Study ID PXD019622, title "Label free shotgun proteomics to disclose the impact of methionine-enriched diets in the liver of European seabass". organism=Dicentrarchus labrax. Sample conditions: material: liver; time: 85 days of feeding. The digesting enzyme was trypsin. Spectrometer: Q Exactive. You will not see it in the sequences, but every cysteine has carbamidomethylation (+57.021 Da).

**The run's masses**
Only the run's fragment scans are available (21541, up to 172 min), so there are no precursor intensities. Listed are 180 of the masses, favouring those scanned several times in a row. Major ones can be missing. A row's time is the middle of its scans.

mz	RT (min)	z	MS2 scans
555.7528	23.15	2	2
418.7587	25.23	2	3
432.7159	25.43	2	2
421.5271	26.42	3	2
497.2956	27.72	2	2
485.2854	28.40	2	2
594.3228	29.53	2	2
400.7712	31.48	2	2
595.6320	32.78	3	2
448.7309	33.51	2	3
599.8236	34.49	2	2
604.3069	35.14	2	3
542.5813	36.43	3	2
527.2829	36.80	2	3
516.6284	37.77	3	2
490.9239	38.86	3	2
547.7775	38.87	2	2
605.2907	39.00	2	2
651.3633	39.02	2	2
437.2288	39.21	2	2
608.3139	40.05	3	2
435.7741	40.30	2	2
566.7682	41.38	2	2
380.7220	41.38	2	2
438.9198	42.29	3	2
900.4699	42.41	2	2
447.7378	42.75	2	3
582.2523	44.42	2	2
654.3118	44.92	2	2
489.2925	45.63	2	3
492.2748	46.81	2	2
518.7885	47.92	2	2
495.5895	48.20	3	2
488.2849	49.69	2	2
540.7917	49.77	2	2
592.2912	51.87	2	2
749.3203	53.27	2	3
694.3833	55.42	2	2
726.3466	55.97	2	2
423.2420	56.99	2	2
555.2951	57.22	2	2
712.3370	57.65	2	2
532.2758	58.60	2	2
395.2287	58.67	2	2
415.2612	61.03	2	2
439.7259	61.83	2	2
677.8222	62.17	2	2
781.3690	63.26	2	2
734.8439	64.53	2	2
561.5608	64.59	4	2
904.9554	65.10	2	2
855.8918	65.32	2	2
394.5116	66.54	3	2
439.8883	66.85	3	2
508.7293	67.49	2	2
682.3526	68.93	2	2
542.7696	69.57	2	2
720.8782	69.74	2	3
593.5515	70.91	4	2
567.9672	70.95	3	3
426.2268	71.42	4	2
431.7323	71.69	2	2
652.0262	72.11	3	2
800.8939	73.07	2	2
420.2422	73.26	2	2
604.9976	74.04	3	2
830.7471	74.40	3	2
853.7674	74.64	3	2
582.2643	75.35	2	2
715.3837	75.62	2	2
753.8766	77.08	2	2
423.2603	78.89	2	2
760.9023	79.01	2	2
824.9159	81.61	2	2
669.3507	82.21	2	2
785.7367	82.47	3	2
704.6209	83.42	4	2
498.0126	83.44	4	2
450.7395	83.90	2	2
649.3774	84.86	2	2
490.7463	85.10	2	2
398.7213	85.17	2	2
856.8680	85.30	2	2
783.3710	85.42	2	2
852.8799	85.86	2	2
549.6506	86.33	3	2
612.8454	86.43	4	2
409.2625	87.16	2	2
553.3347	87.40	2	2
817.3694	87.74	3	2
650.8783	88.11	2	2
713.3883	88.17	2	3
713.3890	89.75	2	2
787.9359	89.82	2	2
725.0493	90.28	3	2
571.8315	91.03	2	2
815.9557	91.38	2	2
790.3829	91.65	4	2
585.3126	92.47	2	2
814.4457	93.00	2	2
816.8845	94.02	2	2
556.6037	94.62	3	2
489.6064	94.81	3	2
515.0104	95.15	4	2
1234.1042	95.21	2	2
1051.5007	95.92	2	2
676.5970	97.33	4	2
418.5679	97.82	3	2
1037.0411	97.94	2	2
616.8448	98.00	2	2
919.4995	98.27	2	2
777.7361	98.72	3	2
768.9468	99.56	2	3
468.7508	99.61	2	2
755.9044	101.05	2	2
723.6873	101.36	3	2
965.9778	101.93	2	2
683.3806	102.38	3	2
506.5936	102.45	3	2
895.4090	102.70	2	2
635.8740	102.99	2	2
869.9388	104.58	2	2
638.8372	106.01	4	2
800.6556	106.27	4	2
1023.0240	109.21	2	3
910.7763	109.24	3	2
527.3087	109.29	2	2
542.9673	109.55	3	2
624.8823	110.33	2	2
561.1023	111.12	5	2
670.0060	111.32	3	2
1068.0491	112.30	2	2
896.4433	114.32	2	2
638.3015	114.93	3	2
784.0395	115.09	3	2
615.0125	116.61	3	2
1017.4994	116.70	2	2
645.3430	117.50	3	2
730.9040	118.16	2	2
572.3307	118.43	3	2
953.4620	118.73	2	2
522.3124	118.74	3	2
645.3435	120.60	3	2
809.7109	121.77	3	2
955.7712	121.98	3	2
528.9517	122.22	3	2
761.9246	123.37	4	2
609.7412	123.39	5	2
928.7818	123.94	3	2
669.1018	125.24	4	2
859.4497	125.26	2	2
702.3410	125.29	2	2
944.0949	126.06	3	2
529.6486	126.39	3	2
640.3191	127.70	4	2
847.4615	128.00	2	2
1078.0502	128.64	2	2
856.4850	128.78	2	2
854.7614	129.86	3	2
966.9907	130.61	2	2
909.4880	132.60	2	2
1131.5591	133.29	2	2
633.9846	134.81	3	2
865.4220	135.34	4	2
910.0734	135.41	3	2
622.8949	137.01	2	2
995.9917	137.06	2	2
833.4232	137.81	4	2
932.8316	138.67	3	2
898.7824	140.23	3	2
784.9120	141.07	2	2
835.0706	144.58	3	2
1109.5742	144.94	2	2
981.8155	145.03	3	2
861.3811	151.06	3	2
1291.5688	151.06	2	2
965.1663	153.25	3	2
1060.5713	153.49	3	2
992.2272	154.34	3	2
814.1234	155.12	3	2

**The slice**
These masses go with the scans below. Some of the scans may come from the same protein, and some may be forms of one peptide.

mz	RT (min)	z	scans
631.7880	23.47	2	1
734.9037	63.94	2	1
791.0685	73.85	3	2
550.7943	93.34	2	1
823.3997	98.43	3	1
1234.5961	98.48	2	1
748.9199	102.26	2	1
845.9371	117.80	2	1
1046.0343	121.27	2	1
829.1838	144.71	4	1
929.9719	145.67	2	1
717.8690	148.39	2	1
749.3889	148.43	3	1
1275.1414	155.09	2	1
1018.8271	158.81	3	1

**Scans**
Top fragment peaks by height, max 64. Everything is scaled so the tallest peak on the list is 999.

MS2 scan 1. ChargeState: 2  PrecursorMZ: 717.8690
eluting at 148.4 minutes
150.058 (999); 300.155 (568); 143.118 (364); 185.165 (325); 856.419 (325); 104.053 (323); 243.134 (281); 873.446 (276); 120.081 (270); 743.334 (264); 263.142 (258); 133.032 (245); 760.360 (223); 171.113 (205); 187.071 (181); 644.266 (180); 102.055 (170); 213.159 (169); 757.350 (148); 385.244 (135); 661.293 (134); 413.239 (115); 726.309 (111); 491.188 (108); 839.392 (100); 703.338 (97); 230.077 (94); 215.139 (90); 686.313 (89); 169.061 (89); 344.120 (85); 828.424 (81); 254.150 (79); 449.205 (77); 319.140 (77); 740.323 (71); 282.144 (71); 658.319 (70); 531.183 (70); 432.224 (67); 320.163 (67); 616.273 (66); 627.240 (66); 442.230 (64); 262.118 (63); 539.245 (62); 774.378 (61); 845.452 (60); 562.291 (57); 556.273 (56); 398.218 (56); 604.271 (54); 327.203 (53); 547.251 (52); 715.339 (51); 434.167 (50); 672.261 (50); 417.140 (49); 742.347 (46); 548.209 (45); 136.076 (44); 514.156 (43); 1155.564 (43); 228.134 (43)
ID: VINDNFGIIEGLM
Match probability: 99%
Protein: Glyceraldehyde-3-phosphate dehydrogenase (A0A8C4DCF7)
Fragment matches: 150.058 is y1; 263.142 is y2; 320.163 is y3; 449.205 is y4; 562.291 is y5; 213.159 is b2; 327.203 is b3; 442.230 is b4; 556.273 is b5; 703.338 is b6; 760.360 is b7; 873.446 is b8; 539.245 is b5-NH3; 686.313 is b6-NH3; 742.347 is b7-H2O; 743.334 is b7-NH3; 856.419 is b8-NH3; 1155.564 is b11-NH3; 185.165 is a2; 845.452 is a8; 143.118 is GI-CO internal; 169.061 is EG-H2O internal; 171.113 is GI internal; 187.071 is EG internal; 215.139 is IE-CO internal; 228.134 is IN internal; 230.077 is ND internal; 243.134 is IE internal; 262.118 is NF internal; 282.144 is IEG-H2O internal; 300.155 is IEG internal; 319.140 is NFG internal; 344.120 is NDN internal; 413.239 is GIIE internal; 432.224 is NFGI internal; 434.167 is DNFG internal; 491.188 is NDNF internal; 102.055 is imm. E; 104.053 is imm. M; 120.081 is imm. F

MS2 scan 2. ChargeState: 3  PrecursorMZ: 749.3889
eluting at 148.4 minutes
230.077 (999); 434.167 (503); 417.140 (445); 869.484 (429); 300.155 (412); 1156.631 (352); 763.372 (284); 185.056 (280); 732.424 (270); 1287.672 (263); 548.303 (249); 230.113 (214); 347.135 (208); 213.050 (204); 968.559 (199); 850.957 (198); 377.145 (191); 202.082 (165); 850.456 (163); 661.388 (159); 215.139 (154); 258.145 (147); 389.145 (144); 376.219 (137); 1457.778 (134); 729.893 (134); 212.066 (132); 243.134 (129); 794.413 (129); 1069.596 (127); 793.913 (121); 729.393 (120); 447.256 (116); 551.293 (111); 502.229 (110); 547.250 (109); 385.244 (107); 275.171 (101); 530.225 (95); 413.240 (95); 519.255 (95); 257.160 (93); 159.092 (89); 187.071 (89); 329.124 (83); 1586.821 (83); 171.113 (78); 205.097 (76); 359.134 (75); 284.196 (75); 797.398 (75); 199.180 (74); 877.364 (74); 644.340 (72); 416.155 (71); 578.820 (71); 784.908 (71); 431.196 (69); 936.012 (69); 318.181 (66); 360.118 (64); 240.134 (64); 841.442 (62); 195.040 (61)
ID: DNFGIIEGLMSTVHAITATQK
Match probability: 99%
Protein: Glyceraldehyde-3-phosphate dehydrogenase (A0A8C4DCF7)
Fragment matches: 275.171 is y2; 376.219 is y3; 447.256 is y4; 548.303 is y5; 661.388 is y6; 732.424 is y7; 869.484 is y8; 968.559 is y9; 1069.596 is y10; 1156.631 is y11; 578.820 is y11^2; 1287.672 is y12; 644.340 is y12^2; 1457.778 is y14; 729.393 is y14^2; 1586.821 is y15; 793.913 is y15^2; 850.456 is y16^2; 230.077 is b2; 377.145 is b3; 434.167 is b4; 547.250 is b5; 257.160 is y2-H2O; 258.145 is y2-NH3; 784.908 is y15-H2O^2; 841.442 is y16-H2O^2; 212.066 is b2-H2O; 213.050 is b2-NH3; 359.134 is b3-H2O; 360.118 is b3-NH3; 416.155 is b4-H2O; 417.140 is b4-NH3; 530.225 is b5-NH3; 202.082 is a2; 519.255 is a5; 171.113 is GI internal; 187.071 is EG internal; 205.097 is FG internal; 215.139 is IT internal; 230.113 is TQ internal; 243.134 is IE internal; 284.196 is GII internal; 300.155 is IEG internal; 318.181 is FGI internal; 413.240 is GIIE internal; 431.196 is EGLM internal; 729.893 is y14^2 13C; 794.413 is y15^2 13C; 850.957 is y16^2 13C

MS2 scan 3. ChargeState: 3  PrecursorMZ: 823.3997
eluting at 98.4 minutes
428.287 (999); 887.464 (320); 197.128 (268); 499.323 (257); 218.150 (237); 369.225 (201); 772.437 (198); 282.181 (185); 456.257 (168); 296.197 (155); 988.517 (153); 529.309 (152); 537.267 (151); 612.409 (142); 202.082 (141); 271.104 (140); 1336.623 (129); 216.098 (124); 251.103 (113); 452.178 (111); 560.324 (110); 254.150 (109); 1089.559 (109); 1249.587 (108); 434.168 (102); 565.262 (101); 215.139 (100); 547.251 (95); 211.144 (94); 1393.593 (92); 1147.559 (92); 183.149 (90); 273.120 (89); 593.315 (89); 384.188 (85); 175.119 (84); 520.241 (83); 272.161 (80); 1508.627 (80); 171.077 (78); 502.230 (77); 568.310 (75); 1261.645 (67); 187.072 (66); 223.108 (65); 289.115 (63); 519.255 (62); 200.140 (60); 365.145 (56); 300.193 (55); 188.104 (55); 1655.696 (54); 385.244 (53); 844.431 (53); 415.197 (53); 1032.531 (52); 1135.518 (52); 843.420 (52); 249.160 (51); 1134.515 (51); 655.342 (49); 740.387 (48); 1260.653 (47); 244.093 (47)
ID: YSNSLPVVSNASCTTN[Deamidated]CLAPLAK
Match probability: 99%
Protein: Glyceraldehyde-3-phosphate dehydrogenase (A0A8C4DCF7)
Fragment matches: 218.150 is y2; 428.287 is y4; 499.323 is y5; 612.409 is y6; 772.437 is y7; 887.464 is y8; 988.517 is y9; 1089.559 is y10; 1249.587 is y11; 1336.623 is y12; 251.103 is b2; 365.145 is b3; 452.178 is b4; 565.262 is b5; 200.140 is y2-H2O; 434.168 is b4-H2O; 547.251 is b5-H2O; 843.420 is b8-NH3; 223.108 is a2; 537.267 is a5; 183.149 is LP-CO internal; 197.128 is PV internal; 202.082 is SN internal; 211.144 is LP internal; 271.104 is SNS-H2O internal; 273.120 is SNA internal; 282.181 is LAP internal; 289.115 is SNS internal; 296.197 is PVV internal; 568.310 is PVVSNA internal

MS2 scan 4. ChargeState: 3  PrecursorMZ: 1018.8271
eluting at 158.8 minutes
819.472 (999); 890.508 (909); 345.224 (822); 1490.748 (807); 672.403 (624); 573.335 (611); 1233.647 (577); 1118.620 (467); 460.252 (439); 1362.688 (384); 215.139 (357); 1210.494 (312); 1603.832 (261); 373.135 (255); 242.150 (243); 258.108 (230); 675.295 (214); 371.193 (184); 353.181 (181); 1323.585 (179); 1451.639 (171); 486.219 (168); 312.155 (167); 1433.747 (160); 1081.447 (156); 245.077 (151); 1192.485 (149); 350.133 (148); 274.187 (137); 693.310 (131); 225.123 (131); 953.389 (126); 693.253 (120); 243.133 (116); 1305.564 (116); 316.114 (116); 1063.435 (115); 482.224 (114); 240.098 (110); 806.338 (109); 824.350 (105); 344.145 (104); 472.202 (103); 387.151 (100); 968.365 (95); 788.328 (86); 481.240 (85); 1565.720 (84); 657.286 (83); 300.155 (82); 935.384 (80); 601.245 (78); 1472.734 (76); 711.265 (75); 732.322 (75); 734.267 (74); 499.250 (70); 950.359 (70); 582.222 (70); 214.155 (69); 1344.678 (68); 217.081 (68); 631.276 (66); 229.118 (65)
ID: EISFDTMEQELQIGAEDVEAFVIDAVR
Match probability: 99%
Protein: Eukaryotic translation initiation factor 3 subunit M (EIF3M, A0A8P4KPK7)
Fragment matches: 274.187 is y2; 345.224 is y3; 460.252 is y4; 573.335 is y5; 672.403 is y6; 819.472 is y7; 890.508 is y8; 1118.620 is y10; 1233.647 is y11; 1362.688 is y12; 1490.748 is y14; 1603.832 is y15; 243.133 is b2; 693.310 is b6; 824.350 is b7; 953.389 is b8; 1081.447 is b9; 1210.494 is b10; 1323.585 is b11; 1451.639 is b12; 1344.678 is y12-H2O; 1472.734 is y14-H2O; 225.123 is b2-H2O; 312.155 is b3-H2O; 675.295 is b6-H2O; 806.338 is b7-H2O; 935.384 is b8-H2O; 1063.435 is b9-H2O; 1192.485 is b10-H2O; 1305.564 is b11-H2O; 215.139 is a2; 214.155 is LQ-CO internal; 217.081 is DT internal; 229.118 is VE internal; 240.098 is EQ-H2O internal; 242.150 is LQ internal; 245.077 is ED internal; 258.108 is EQ internal; 300.155 is VEA internal; 316.114 is AED internal; 344.145 is EDV internal; 350.133 is SFD internal; 353.181 is QEL-H2O internal; 371.193 is QEL internal; 373.135 is GAED internal; 387.151 is EQE internal; 499.250 is QELQ internal

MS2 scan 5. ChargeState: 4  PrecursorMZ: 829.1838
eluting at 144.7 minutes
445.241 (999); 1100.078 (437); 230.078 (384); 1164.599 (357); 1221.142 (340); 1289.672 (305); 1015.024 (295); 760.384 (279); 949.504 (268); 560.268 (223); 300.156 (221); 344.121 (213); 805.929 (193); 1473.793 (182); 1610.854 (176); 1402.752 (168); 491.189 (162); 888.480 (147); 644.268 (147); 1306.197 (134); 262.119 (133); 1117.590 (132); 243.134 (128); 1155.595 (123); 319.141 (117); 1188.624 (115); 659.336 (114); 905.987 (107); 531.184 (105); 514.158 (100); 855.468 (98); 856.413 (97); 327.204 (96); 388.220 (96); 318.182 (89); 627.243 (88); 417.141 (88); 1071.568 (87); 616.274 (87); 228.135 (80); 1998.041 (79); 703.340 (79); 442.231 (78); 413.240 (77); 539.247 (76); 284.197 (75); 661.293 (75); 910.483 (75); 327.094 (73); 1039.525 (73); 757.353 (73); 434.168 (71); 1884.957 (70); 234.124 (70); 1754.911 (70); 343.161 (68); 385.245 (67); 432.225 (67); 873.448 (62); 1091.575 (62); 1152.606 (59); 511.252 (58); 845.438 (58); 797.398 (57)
Relative to scan 1, the neutral mass is about 1878.98 Da heavier. The peaks in common include scan 1's b3, b4, b6 and b8.
ID: VINDNFGIIEGLMSTVHAITATQKTVDGPSGK
Match probability: 99%
Protein: Glyceraldehyde-3-phosphate dehydrogenase (A0A8C4DCF7)
Fragment matches: 388.220 is y4; 445.241 is y5; 560.268 is y6; 659.336 is y7; 760.384 is y8; 888.480 is y9; 1117.590 is y11; 1188.624 is y12; 1289.672 is y13; 1402.752 is y14; 1473.793 is y15; 1610.854 is y16; 805.929 is y16^2; 855.468 is y17^2; 905.987 is y18^2; 949.504 is y19^2; 1015.024 is y20^2; 1071.568 is y21^2; 1100.078 is y22^2; 1164.599 is y23^2; 1221.142 is y24^2; 1306.197 is y26^2; 327.204 is b3; 442.231 is b4; 703.340 is b6; 873.448 is b8; 1155.595 is y23-H2O^2; 539.247 is b5-NH3; 856.413 is b8-NH3; 228.135 is IN internal; 230.078 is ND internal; 234.124 is NF-CO internal; 243.134 is IE internal; 262.119 is NF internal; 284.197 is GII internal; 300.156 is IEG internal; 318.182 is FGI internal; 319.141 is NFG internal; 343.161 is IND internal; 344.121 is NDN internal; 413.240 is GIIE internal; 432.225 is NFGI internal; 434.168 is DNFG internal; 491.189 is NDNF internal

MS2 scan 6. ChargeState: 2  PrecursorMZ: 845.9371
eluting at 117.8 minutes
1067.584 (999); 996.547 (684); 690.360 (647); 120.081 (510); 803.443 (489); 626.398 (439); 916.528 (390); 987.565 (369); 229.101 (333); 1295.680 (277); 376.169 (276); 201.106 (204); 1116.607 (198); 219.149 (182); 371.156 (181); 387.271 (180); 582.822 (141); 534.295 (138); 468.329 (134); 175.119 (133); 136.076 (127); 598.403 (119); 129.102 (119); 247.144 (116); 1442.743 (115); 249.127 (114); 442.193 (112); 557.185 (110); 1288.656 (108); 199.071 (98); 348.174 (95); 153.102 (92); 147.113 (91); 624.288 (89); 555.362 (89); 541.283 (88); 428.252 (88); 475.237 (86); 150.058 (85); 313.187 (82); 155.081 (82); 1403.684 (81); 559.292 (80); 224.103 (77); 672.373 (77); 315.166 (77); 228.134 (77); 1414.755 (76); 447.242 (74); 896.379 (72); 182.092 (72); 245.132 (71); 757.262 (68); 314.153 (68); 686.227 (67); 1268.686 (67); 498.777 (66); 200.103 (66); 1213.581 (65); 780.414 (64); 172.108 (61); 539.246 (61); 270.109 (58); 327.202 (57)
ID: RVVISAPSADAPMFVM
Match probability: 99%
Protein: Glyceraldehyde-3-phosphate dehydrogenase (A0A8C4DCF7)
Fragment matches: 150.058 is y1; 249.127 is y2; 624.288 is y5; 468.329 is b4; 555.362 is b5; 626.398 is b6; 996.547 is b10; 498.777 is b10^2; 1067.584 is b11; 534.295 is b11^2; 582.822 is b12^2; 1295.680 is b13; 1442.743 is b14; 598.403 is a6; 1414.755 is a14; 371.156 is PSAD internal; 376.169 is PMF internal; 442.193 is PSADA internal; 475.237 is PMFV internal; 539.246 is PSADAP internal; 120.081 is imm. F

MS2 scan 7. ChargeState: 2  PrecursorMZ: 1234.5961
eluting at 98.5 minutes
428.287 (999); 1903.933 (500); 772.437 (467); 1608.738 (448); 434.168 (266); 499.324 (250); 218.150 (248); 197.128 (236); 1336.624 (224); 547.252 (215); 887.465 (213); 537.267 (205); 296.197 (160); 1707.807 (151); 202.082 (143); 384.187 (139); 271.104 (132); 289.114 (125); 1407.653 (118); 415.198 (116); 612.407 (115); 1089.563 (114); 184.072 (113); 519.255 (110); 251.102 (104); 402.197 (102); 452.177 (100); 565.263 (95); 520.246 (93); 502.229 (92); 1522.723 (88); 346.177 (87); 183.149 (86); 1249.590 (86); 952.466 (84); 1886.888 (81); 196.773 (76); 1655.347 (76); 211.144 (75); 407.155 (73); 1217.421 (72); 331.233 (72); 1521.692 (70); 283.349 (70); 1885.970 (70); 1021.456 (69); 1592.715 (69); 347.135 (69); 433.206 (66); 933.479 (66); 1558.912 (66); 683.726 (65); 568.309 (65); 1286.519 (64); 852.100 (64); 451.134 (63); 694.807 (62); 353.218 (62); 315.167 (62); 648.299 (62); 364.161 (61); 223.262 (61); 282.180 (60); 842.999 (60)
Same neutral mass as scan 3, at another charge and at about the same time. Recurring here: that scan's y4, y5, y6, y7, y8, y10, y11 and y12.
ID: YSNSLPVVSNASCTTN[Deamidated]CLAPLAK
Match probability: 99%
Protein: Glyceraldehyde-3-phosphate dehydrogenase (A0A8C4DCF7)
Fragment matches: 218.150 is y2; 331.233 is y3; 428.287 is y4; 499.324 is y5; 612.407 is y6; 772.437 is y7; 887.465 is y8; 1089.563 is y10; 1249.590 is y11; 1336.624 is y12; 1407.653 is y13; 1521.692 is y14; 1608.738 is y15; 1707.807 is y16; 1903.933 is y18; 952.466 is y18^2; 251.102 is b2; 452.177 is b4; 565.263 is b5; 1886.888 is y18-NH3; 347.135 is b3-H2O; 434.168 is b4-H2O; 547.252 is b5-H2O; 537.267 is a5; 183.149 is LP-CO internal; 184.072 is SN-H2O internal; 197.128 is PV internal; 202.082 is SN internal; 211.144 is LP internal; 271.104 is SNS-H2O internal; 282.180 is LAP internal; 289.114 is SNS internal; 296.197 is PVV internal; 315.167 is NSL internal; 353.218 is APLA internal; 402.197 is SNSL internal; 568.309 is PVVSNA internal

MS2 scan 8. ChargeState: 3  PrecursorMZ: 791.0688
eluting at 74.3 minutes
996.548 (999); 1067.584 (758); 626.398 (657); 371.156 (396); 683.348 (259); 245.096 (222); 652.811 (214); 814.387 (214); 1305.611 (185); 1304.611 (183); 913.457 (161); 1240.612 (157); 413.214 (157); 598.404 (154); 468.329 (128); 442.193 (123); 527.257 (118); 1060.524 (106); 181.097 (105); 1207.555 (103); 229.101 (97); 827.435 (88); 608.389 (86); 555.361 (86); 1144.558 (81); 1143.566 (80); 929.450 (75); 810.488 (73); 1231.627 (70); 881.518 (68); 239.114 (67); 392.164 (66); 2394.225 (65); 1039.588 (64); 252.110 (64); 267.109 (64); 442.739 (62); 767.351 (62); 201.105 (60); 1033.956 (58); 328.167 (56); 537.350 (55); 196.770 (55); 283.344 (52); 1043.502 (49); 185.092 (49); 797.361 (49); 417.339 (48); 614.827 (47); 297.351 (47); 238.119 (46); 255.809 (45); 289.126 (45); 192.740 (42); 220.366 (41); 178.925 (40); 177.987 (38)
Against scan 6, this peptide measures about 680.32 Da heavier. Shared peaks include scan 6's b4, b5, b6, b10 and b11. Moved by the same mass: that scan's y5 to 1304.611 (y11 here).
ID: RVVISAPSADAPM[Oxidation]FVMGVNHEK
Match probability: 99%
Protein: Glyceraldehyde-3-phosphate dehydrogenase (A0A8C4DCF7)
Fragment matches: 413.214 is y3; 527.257 is y4; 683.348 is y6; 814.387 is y7; 913.457 is y8; 1060.524 is y9; 1207.555 is y10; 1304.611 is y11; 652.811 is y11^2; 468.329 is b4; 555.361 is b5; 626.398 is b6; 810.488 is b8; 881.518 is b9; 996.548 is b10; 1067.584 is b11; 797.361 is y7-NH3; 1043.502 is y9-NH3; 1143.566 is y10-CH4SO; 1240.612 is y11-CH4SO; 537.350 is b5-H2O; 608.389 is b6-H2O; 598.404 is a6; 1039.588 is a11; 185.092 is PS internal; 239.114 is HE-CO internal; 245.096 is PM[Oxidation] internal; 252.110 is NH internal; 267.109 is HE internal; 371.156 is PSAD internal; 392.164 is PM[Oxidation]F internal; 442.193 is PSADA internal; 1305.611 is y11 13C

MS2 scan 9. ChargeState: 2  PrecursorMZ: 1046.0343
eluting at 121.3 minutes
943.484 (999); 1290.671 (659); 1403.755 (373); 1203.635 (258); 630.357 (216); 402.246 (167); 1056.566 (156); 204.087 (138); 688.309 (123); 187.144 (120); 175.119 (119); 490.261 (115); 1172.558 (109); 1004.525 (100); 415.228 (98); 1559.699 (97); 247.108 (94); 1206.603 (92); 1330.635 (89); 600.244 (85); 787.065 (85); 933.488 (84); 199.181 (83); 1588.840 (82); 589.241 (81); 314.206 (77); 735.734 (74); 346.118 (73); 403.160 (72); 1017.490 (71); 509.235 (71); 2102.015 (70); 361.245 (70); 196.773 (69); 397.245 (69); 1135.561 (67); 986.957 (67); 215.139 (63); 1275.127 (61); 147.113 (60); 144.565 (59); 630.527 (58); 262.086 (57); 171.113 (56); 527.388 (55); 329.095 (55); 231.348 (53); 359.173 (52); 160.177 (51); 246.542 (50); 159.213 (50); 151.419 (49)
ID: VAATCNAISFIPTDLDQVR
Match probability: 99%
Protein: Eukaryotic translation initiation factor 3 subunit M (EIF3M, A0A8P4KPK7)
Fragment matches: 175.119 is y1; 402.246 is y3; 630.357 is y5; 943.484 is y8; 1056.566 is y9; 1203.635 is y10; 1290.671 is y11; 1403.755 is y12; 1588.840 is y14; 171.113 is b2; 688.309 is b7; 600.244 is b6-NH3; 1017.490 is b10-H2O; 262.086 is TC internal; 346.118 is CNA internal

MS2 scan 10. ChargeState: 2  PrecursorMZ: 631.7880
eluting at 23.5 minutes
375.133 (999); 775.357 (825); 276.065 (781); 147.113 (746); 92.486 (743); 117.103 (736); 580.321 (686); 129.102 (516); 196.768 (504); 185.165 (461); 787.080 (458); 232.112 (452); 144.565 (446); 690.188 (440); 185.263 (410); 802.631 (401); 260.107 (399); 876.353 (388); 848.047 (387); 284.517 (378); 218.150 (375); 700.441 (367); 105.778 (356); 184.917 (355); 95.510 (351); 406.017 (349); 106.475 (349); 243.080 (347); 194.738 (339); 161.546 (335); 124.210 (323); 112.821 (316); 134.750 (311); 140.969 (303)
ID: VCDLMAHM[Oxidation]AAK
Match probability: 50%
Next best: VCDLM[Oxidation]AHMAAK (prob. 40%); VCDLMAHMASK (prob. 10%)
Protein: Glyceraldehyde-3-phosphate dehydrogenase (A0A8C4DCF7)
Fragment matches under the best match: 147.113 is y1; 218.150 is y2; 775.357 is y7; 260.107 is b2; 375.133 is b3; 129.102 is y1-H2O; 580.321 is y6-CH4SO; 232.112 is a2

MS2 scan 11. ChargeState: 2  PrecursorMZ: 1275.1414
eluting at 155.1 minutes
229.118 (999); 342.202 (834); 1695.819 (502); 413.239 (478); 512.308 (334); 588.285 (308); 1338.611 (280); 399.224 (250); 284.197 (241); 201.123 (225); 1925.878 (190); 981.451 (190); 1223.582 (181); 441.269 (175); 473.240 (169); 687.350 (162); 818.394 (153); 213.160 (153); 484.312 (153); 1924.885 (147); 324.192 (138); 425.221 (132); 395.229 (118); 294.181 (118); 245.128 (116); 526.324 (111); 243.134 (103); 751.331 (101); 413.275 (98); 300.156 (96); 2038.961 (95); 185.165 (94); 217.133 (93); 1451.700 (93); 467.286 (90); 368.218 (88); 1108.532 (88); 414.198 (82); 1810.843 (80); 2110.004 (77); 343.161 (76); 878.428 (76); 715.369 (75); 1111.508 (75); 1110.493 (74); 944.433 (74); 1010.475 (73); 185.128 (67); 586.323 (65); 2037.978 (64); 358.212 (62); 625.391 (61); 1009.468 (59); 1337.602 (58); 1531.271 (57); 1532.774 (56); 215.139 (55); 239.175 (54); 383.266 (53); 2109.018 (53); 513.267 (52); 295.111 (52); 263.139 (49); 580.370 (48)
ID: VEIVAINDPFIDLEYMVYMFK
Match probability: 99%
Protein: Glyceraldehyde-3-phosphate dehydrogenase (A0A8C4DCF7)
Fragment matches: 294.181 is y2; 425.221 is y3; 588.285 is y4; 687.350 is y5; 818.394 is y6; 981.451 is y7; 1110.493 is y8; 1223.582 is y9; 1338.611 is y10; 1451.700 is y11; 1695.819 is y13; 1810.843 is y14; 1924.885 is y15; 2037.978 is y16; 2109.018 is y17; 229.118 is b2; 342.202 is b3; 441.269 is b4; 512.308 is b5; 625.391 is b6; 1010.475 is y16-H2O^2; 324.192 is b3-H2O; 201.123 is a2; 413.275 is a4; 484.312 is a5; 185.128 is AI internal; 185.165 is IV-CO internal; 213.160 is IV internal; 215.139 is EI-CO internal; 217.133 is PF-CO internal; 243.134 is EI internal; 245.128 is PF internal; 263.139 is VY internal; 284.197 is IVA internal; 295.111 is YM internal; 343.161 is IND internal; 358.212 is PFI internal; 413.239 is EIVA internal; 414.198 is AIND internal; 473.240 is DPFI internal; 586.323 is PFIDL internal; 715.369 is PFIDLE internal; 1925.878 is y15 13C

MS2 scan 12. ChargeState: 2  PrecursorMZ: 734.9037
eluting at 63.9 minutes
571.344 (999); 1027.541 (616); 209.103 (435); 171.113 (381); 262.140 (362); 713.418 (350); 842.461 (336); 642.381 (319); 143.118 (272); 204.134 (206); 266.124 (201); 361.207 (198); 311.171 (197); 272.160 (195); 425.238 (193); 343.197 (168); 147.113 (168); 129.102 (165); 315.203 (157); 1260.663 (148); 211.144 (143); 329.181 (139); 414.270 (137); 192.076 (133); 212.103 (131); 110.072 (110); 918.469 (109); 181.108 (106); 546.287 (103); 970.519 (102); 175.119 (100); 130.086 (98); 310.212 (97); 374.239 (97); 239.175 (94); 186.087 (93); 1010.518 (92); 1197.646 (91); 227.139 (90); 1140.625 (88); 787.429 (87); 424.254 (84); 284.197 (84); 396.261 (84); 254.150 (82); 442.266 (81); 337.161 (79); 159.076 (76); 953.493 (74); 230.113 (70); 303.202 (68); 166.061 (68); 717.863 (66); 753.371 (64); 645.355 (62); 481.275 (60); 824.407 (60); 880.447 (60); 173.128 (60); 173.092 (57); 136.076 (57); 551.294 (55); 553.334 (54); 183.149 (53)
ID: VATGLGQEAAPLVDK
Match probability: 99%
Protein: Apolipoprotein A-II (apoa2, A0A8C4DAE6)
Fragment matches: 147.113 is y1; 262.140 is y2; 361.207 is y3; 571.344 is y5; 642.381 is y6; 713.418 is y7; 842.461 is y8; 970.519 is y9; 1027.541 is y10; 1140.625 is y11; 1197.646 is y12; 171.113 is b2; 272.160 is b3; 329.181 is b4; 442.266 is b5; 129.102 is y1-H2O; 130.086 is y1-NH3; 343.197 is y3-H2O; 553.334 is y5-H2O; 953.493 is y9-NH3; 1010.518 is y10-NH3; 254.150 is b3-H2O; 311.171 is b4-H2O; 424.254 is b5-H2O; 481.275 is b6-H2O; 880.447 is b10-H2O; 143.118 is a2; 414.270 is a5; 159.076 is TG internal; 173.092 is AT internal; 183.149 is PL-CO internal; 186.087 is GQ internal; 211.144 is PL internal; 212.103 is ATG-H2O internal; 230.113 is ATG internal; 310.212 is PLV internal; 425.238 is PLVD internal
Likely interfering peptide: AHGATIMAAVGDAVGK, 2+, precursor 734.88. Ions: 204.134 is y2; 209.103 is b2; 266.124 is b3; 303.202 is y3; 337.161 is b4; 374.239 is y4; 546.287 is y6; 551.294 is b6; 645.355 is y7; 753.371 is b8; 787.429 is y9; 824.407 is b9; 918.469 is y10; 1260.663 is y14

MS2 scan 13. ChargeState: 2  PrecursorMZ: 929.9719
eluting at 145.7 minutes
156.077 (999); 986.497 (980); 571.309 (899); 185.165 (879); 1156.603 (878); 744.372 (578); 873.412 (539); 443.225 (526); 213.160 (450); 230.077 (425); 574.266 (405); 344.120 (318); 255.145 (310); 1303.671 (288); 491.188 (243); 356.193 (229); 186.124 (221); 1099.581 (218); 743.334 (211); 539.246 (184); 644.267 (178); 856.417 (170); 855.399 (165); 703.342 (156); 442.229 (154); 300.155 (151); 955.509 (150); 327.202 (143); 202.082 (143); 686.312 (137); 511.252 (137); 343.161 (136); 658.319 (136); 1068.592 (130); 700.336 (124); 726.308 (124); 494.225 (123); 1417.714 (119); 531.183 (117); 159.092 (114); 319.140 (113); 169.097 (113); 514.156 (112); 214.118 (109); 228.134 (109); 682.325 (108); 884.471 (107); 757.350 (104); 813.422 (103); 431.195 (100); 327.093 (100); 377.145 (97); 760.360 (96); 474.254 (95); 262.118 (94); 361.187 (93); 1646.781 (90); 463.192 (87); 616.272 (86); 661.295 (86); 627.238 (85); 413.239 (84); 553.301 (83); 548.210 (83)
Against scan 1, the neutral mass is about 424.21 Da heavier. Shared peaks include that scan's b2, b3, b4, b6 and b7. Shifted by that mass: that scan's y1 to 574.266 (y5 here), y3 to 744.372 (y7 here), y4 to 873.412 (y8 here), y5 to 986.497 (y9 here).
ID: VINDNFGIIEGLMSTVH
Match probability: 99%
Protein: Glyceraldehyde-3-phosphate dehydrogenase (A0A8C4DCF7)
Fragment matches: 156.077 is y1; 255.145 is y2; 356.193 is y3; 443.225 is y4; 574.266 is y5; 744.372 is y7; 873.412 is y8; 986.497 is y9; 1099.581 is y10; 1156.603 is y11; 1303.671 is y12; 1417.714 is y13; 1646.781 is y15; 213.160 is b2; 327.202 is b3; 442.229 is b4; 703.342 is b6; 760.360 is b7; 855.399 is y8-H2O; 539.246 is b5-NH3; 686.312 is b6-NH3; 743.334 is b7-NH3; 856.417 is b8-NH3; 185.165 is a2; 202.082 is ND-CO internal; 228.134 is IN internal; 230.077 is ND internal; 262.118 is NF internal; 300.155 is IEG internal; 319.140 is NFG internal; 343.161 is IND internal; 344.120 is NDN internal; 377.145 is DNF internal; 413.239 is GIIE internal; 431.195 is EGLM internal; 491.188 is NDNF internal

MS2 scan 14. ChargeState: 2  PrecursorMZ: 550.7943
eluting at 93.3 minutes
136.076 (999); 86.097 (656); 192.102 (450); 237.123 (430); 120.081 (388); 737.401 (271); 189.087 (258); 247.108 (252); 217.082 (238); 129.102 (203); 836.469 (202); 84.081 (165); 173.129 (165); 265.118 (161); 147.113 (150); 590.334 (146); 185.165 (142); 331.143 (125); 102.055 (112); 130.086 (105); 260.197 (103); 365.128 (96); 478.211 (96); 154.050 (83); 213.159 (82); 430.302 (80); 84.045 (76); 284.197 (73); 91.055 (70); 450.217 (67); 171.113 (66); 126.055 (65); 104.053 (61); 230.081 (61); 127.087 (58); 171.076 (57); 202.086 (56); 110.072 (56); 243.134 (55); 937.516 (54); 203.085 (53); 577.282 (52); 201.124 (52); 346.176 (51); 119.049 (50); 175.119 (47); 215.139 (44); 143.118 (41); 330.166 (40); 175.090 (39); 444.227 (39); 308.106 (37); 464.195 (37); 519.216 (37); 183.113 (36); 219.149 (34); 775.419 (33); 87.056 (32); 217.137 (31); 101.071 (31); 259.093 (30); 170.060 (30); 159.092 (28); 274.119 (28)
ID: YTVFCGLIK
Match probability: 99%
Protein: Eukaryotic translation initiation factor 3 subunit M (EIF3M, A0A8P4KPK7)
Fragment matches: 147.113 is y1; 260.197 is y2; 430.302 is y4; 590.334 is y5; 737.401 is y6; 836.469 is y7; 937.516 is y8; 265.118 is b2; 129.102 is y1-H2O; 130.086 is y1-NH3; 247.108 is b2-H2O; 346.176 is b3-H2O; 237.123 is a2; 143.118 is GL-CO internal; 171.113 is GL internal; 173.129 is TV-CO internal; 183.113 is TV-H2O internal; 201.124 is TV internal; 284.197 is GLI internal; 308.106 is FC internal; 331.143 is CGL internal; 365.128 is FCG internal; 444.227 is CGLI internal; 464.195 is VFCG internal; 478.211 is FCGL internal; 84.081 is imm. K-NH3; 86.097 is imm. L/I; 120.081 is imm. F; 136.076 is imm. Y

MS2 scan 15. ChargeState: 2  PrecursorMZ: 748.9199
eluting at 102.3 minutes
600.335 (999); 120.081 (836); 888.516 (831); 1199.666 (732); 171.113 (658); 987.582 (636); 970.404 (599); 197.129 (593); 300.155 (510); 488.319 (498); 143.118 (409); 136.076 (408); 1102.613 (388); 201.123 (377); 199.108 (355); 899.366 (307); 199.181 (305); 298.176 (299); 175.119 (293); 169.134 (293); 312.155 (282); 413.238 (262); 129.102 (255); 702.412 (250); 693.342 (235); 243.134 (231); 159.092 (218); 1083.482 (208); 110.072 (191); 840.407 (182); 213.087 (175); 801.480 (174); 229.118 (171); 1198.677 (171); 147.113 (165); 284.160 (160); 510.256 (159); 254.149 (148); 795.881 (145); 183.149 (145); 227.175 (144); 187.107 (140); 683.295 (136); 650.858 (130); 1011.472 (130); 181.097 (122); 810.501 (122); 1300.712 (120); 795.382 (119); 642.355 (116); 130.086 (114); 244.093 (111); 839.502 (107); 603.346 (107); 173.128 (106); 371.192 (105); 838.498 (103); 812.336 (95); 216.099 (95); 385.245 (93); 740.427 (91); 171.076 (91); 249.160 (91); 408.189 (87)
ID: VPTPN[Deamidated]VSVVDLTVR
Match probability: 99%
Protein: Glyceraldehyde-3-phosphate dehydrogenase (A0A8C4DCF7)
Fragment matches: 175.119 is y1; 488.319 is y4; 603.346 is y5; 702.412 is y6; 801.480 is y7; 888.516 is y8; 987.582 is y9; 1102.613 is y10; 1199.666 is y11; 600.335 is y11^2; 1300.712 is y12; 650.858 is y12^2; 197.129 is b2; 298.176 is b3; 510.256 is b5; 169.134 is a2; 312.155 is PN[Deamidated]V internal; 385.245 is VSVV internal

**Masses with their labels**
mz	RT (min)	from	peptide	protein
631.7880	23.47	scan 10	VCDLMAHM[Oxidation]AAK (modification uncertain)	Glyceraldehyde-3-phosphate dehydrogenase (A0A8C4DCF7)
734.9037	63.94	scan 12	VATGLGQEAAPLVDK	apoa2
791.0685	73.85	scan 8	RVVISAPSADAPM[Oxidation]FVMGVNHEK	Glyceraldehyde-3-phosphate dehydrogenase (A0A8C4DCF7)
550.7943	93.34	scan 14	YTVFCGLIK	EIF3M
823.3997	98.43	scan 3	YSNSLPVVSNASCTTN[Deamidated]CLAPLAK	Glyceraldehyde-3-phosphate dehydrogenase (A0A8C4DCF7)
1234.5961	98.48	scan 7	YSNSLPVVSNASCTTN[Deamidated]CLAPLAK	Glyceraldehyde-3-phosphate dehydrogenase (A0A8C4DCF7)
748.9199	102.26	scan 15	VPTPN[Deamidated]VSVVDLTVR	Glyceraldehyde-3-phosphate dehydrogenase (A0A8C4DCF7)
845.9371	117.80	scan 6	RVVISAPSADAPMFVM	Glyceraldehyde-3-phosphate dehydrogenase (A0A8C4DCF7)
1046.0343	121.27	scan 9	VAATCNAISFIPTDLDQVR	EIF3M
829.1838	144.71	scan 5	VINDNFGIIEGLMSTVHAITATQKTVDGPSGK	Glyceraldehyde-3-phosphate dehydrogenase (A0A8C4DCF7)
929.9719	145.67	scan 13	VINDNFGIIEGLMSTVH	Glyceraldehyde-3-phosphate dehydrogenase (A0A8C4DCF7)
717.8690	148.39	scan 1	VINDNFGIIEGLM	Glyceraldehyde-3-phosphate dehydrogenase (A0A8C4DCF7)
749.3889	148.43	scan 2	DNFGIIEGLMSTVHAITATQK	Glyceraldehyde-3-phosphate dehydrogenase (A0A8C4DCF7)
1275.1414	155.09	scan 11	VEIVAINDPFIDLEYMVYMFK	Glyceraldehyde-3-phosphate dehydrogenase (A0A8C4DCF7)
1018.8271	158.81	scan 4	EISFDTMEQELQIGAEDVEAFVIDAVR	EIF3M

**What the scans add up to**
- Scans 1, 2, 3, 5, 6, 7, 8, 10, 11, 13 and 15: 10 peptides of Glyceraldehyde-3-phosphate dehydrogenase (A0A8C4DCF7). These scans cover residues 57-77, 147-223, 264-277 and 353-363 of its 364 residues.
- Scans 4, 9 and 14: 3 peptides of Eukaryotic translation initiation factor 3 subunit M (EIF3M, A0A8P4KPK7). These scans cover residues 141-168 and 311-337 of its 395 residues.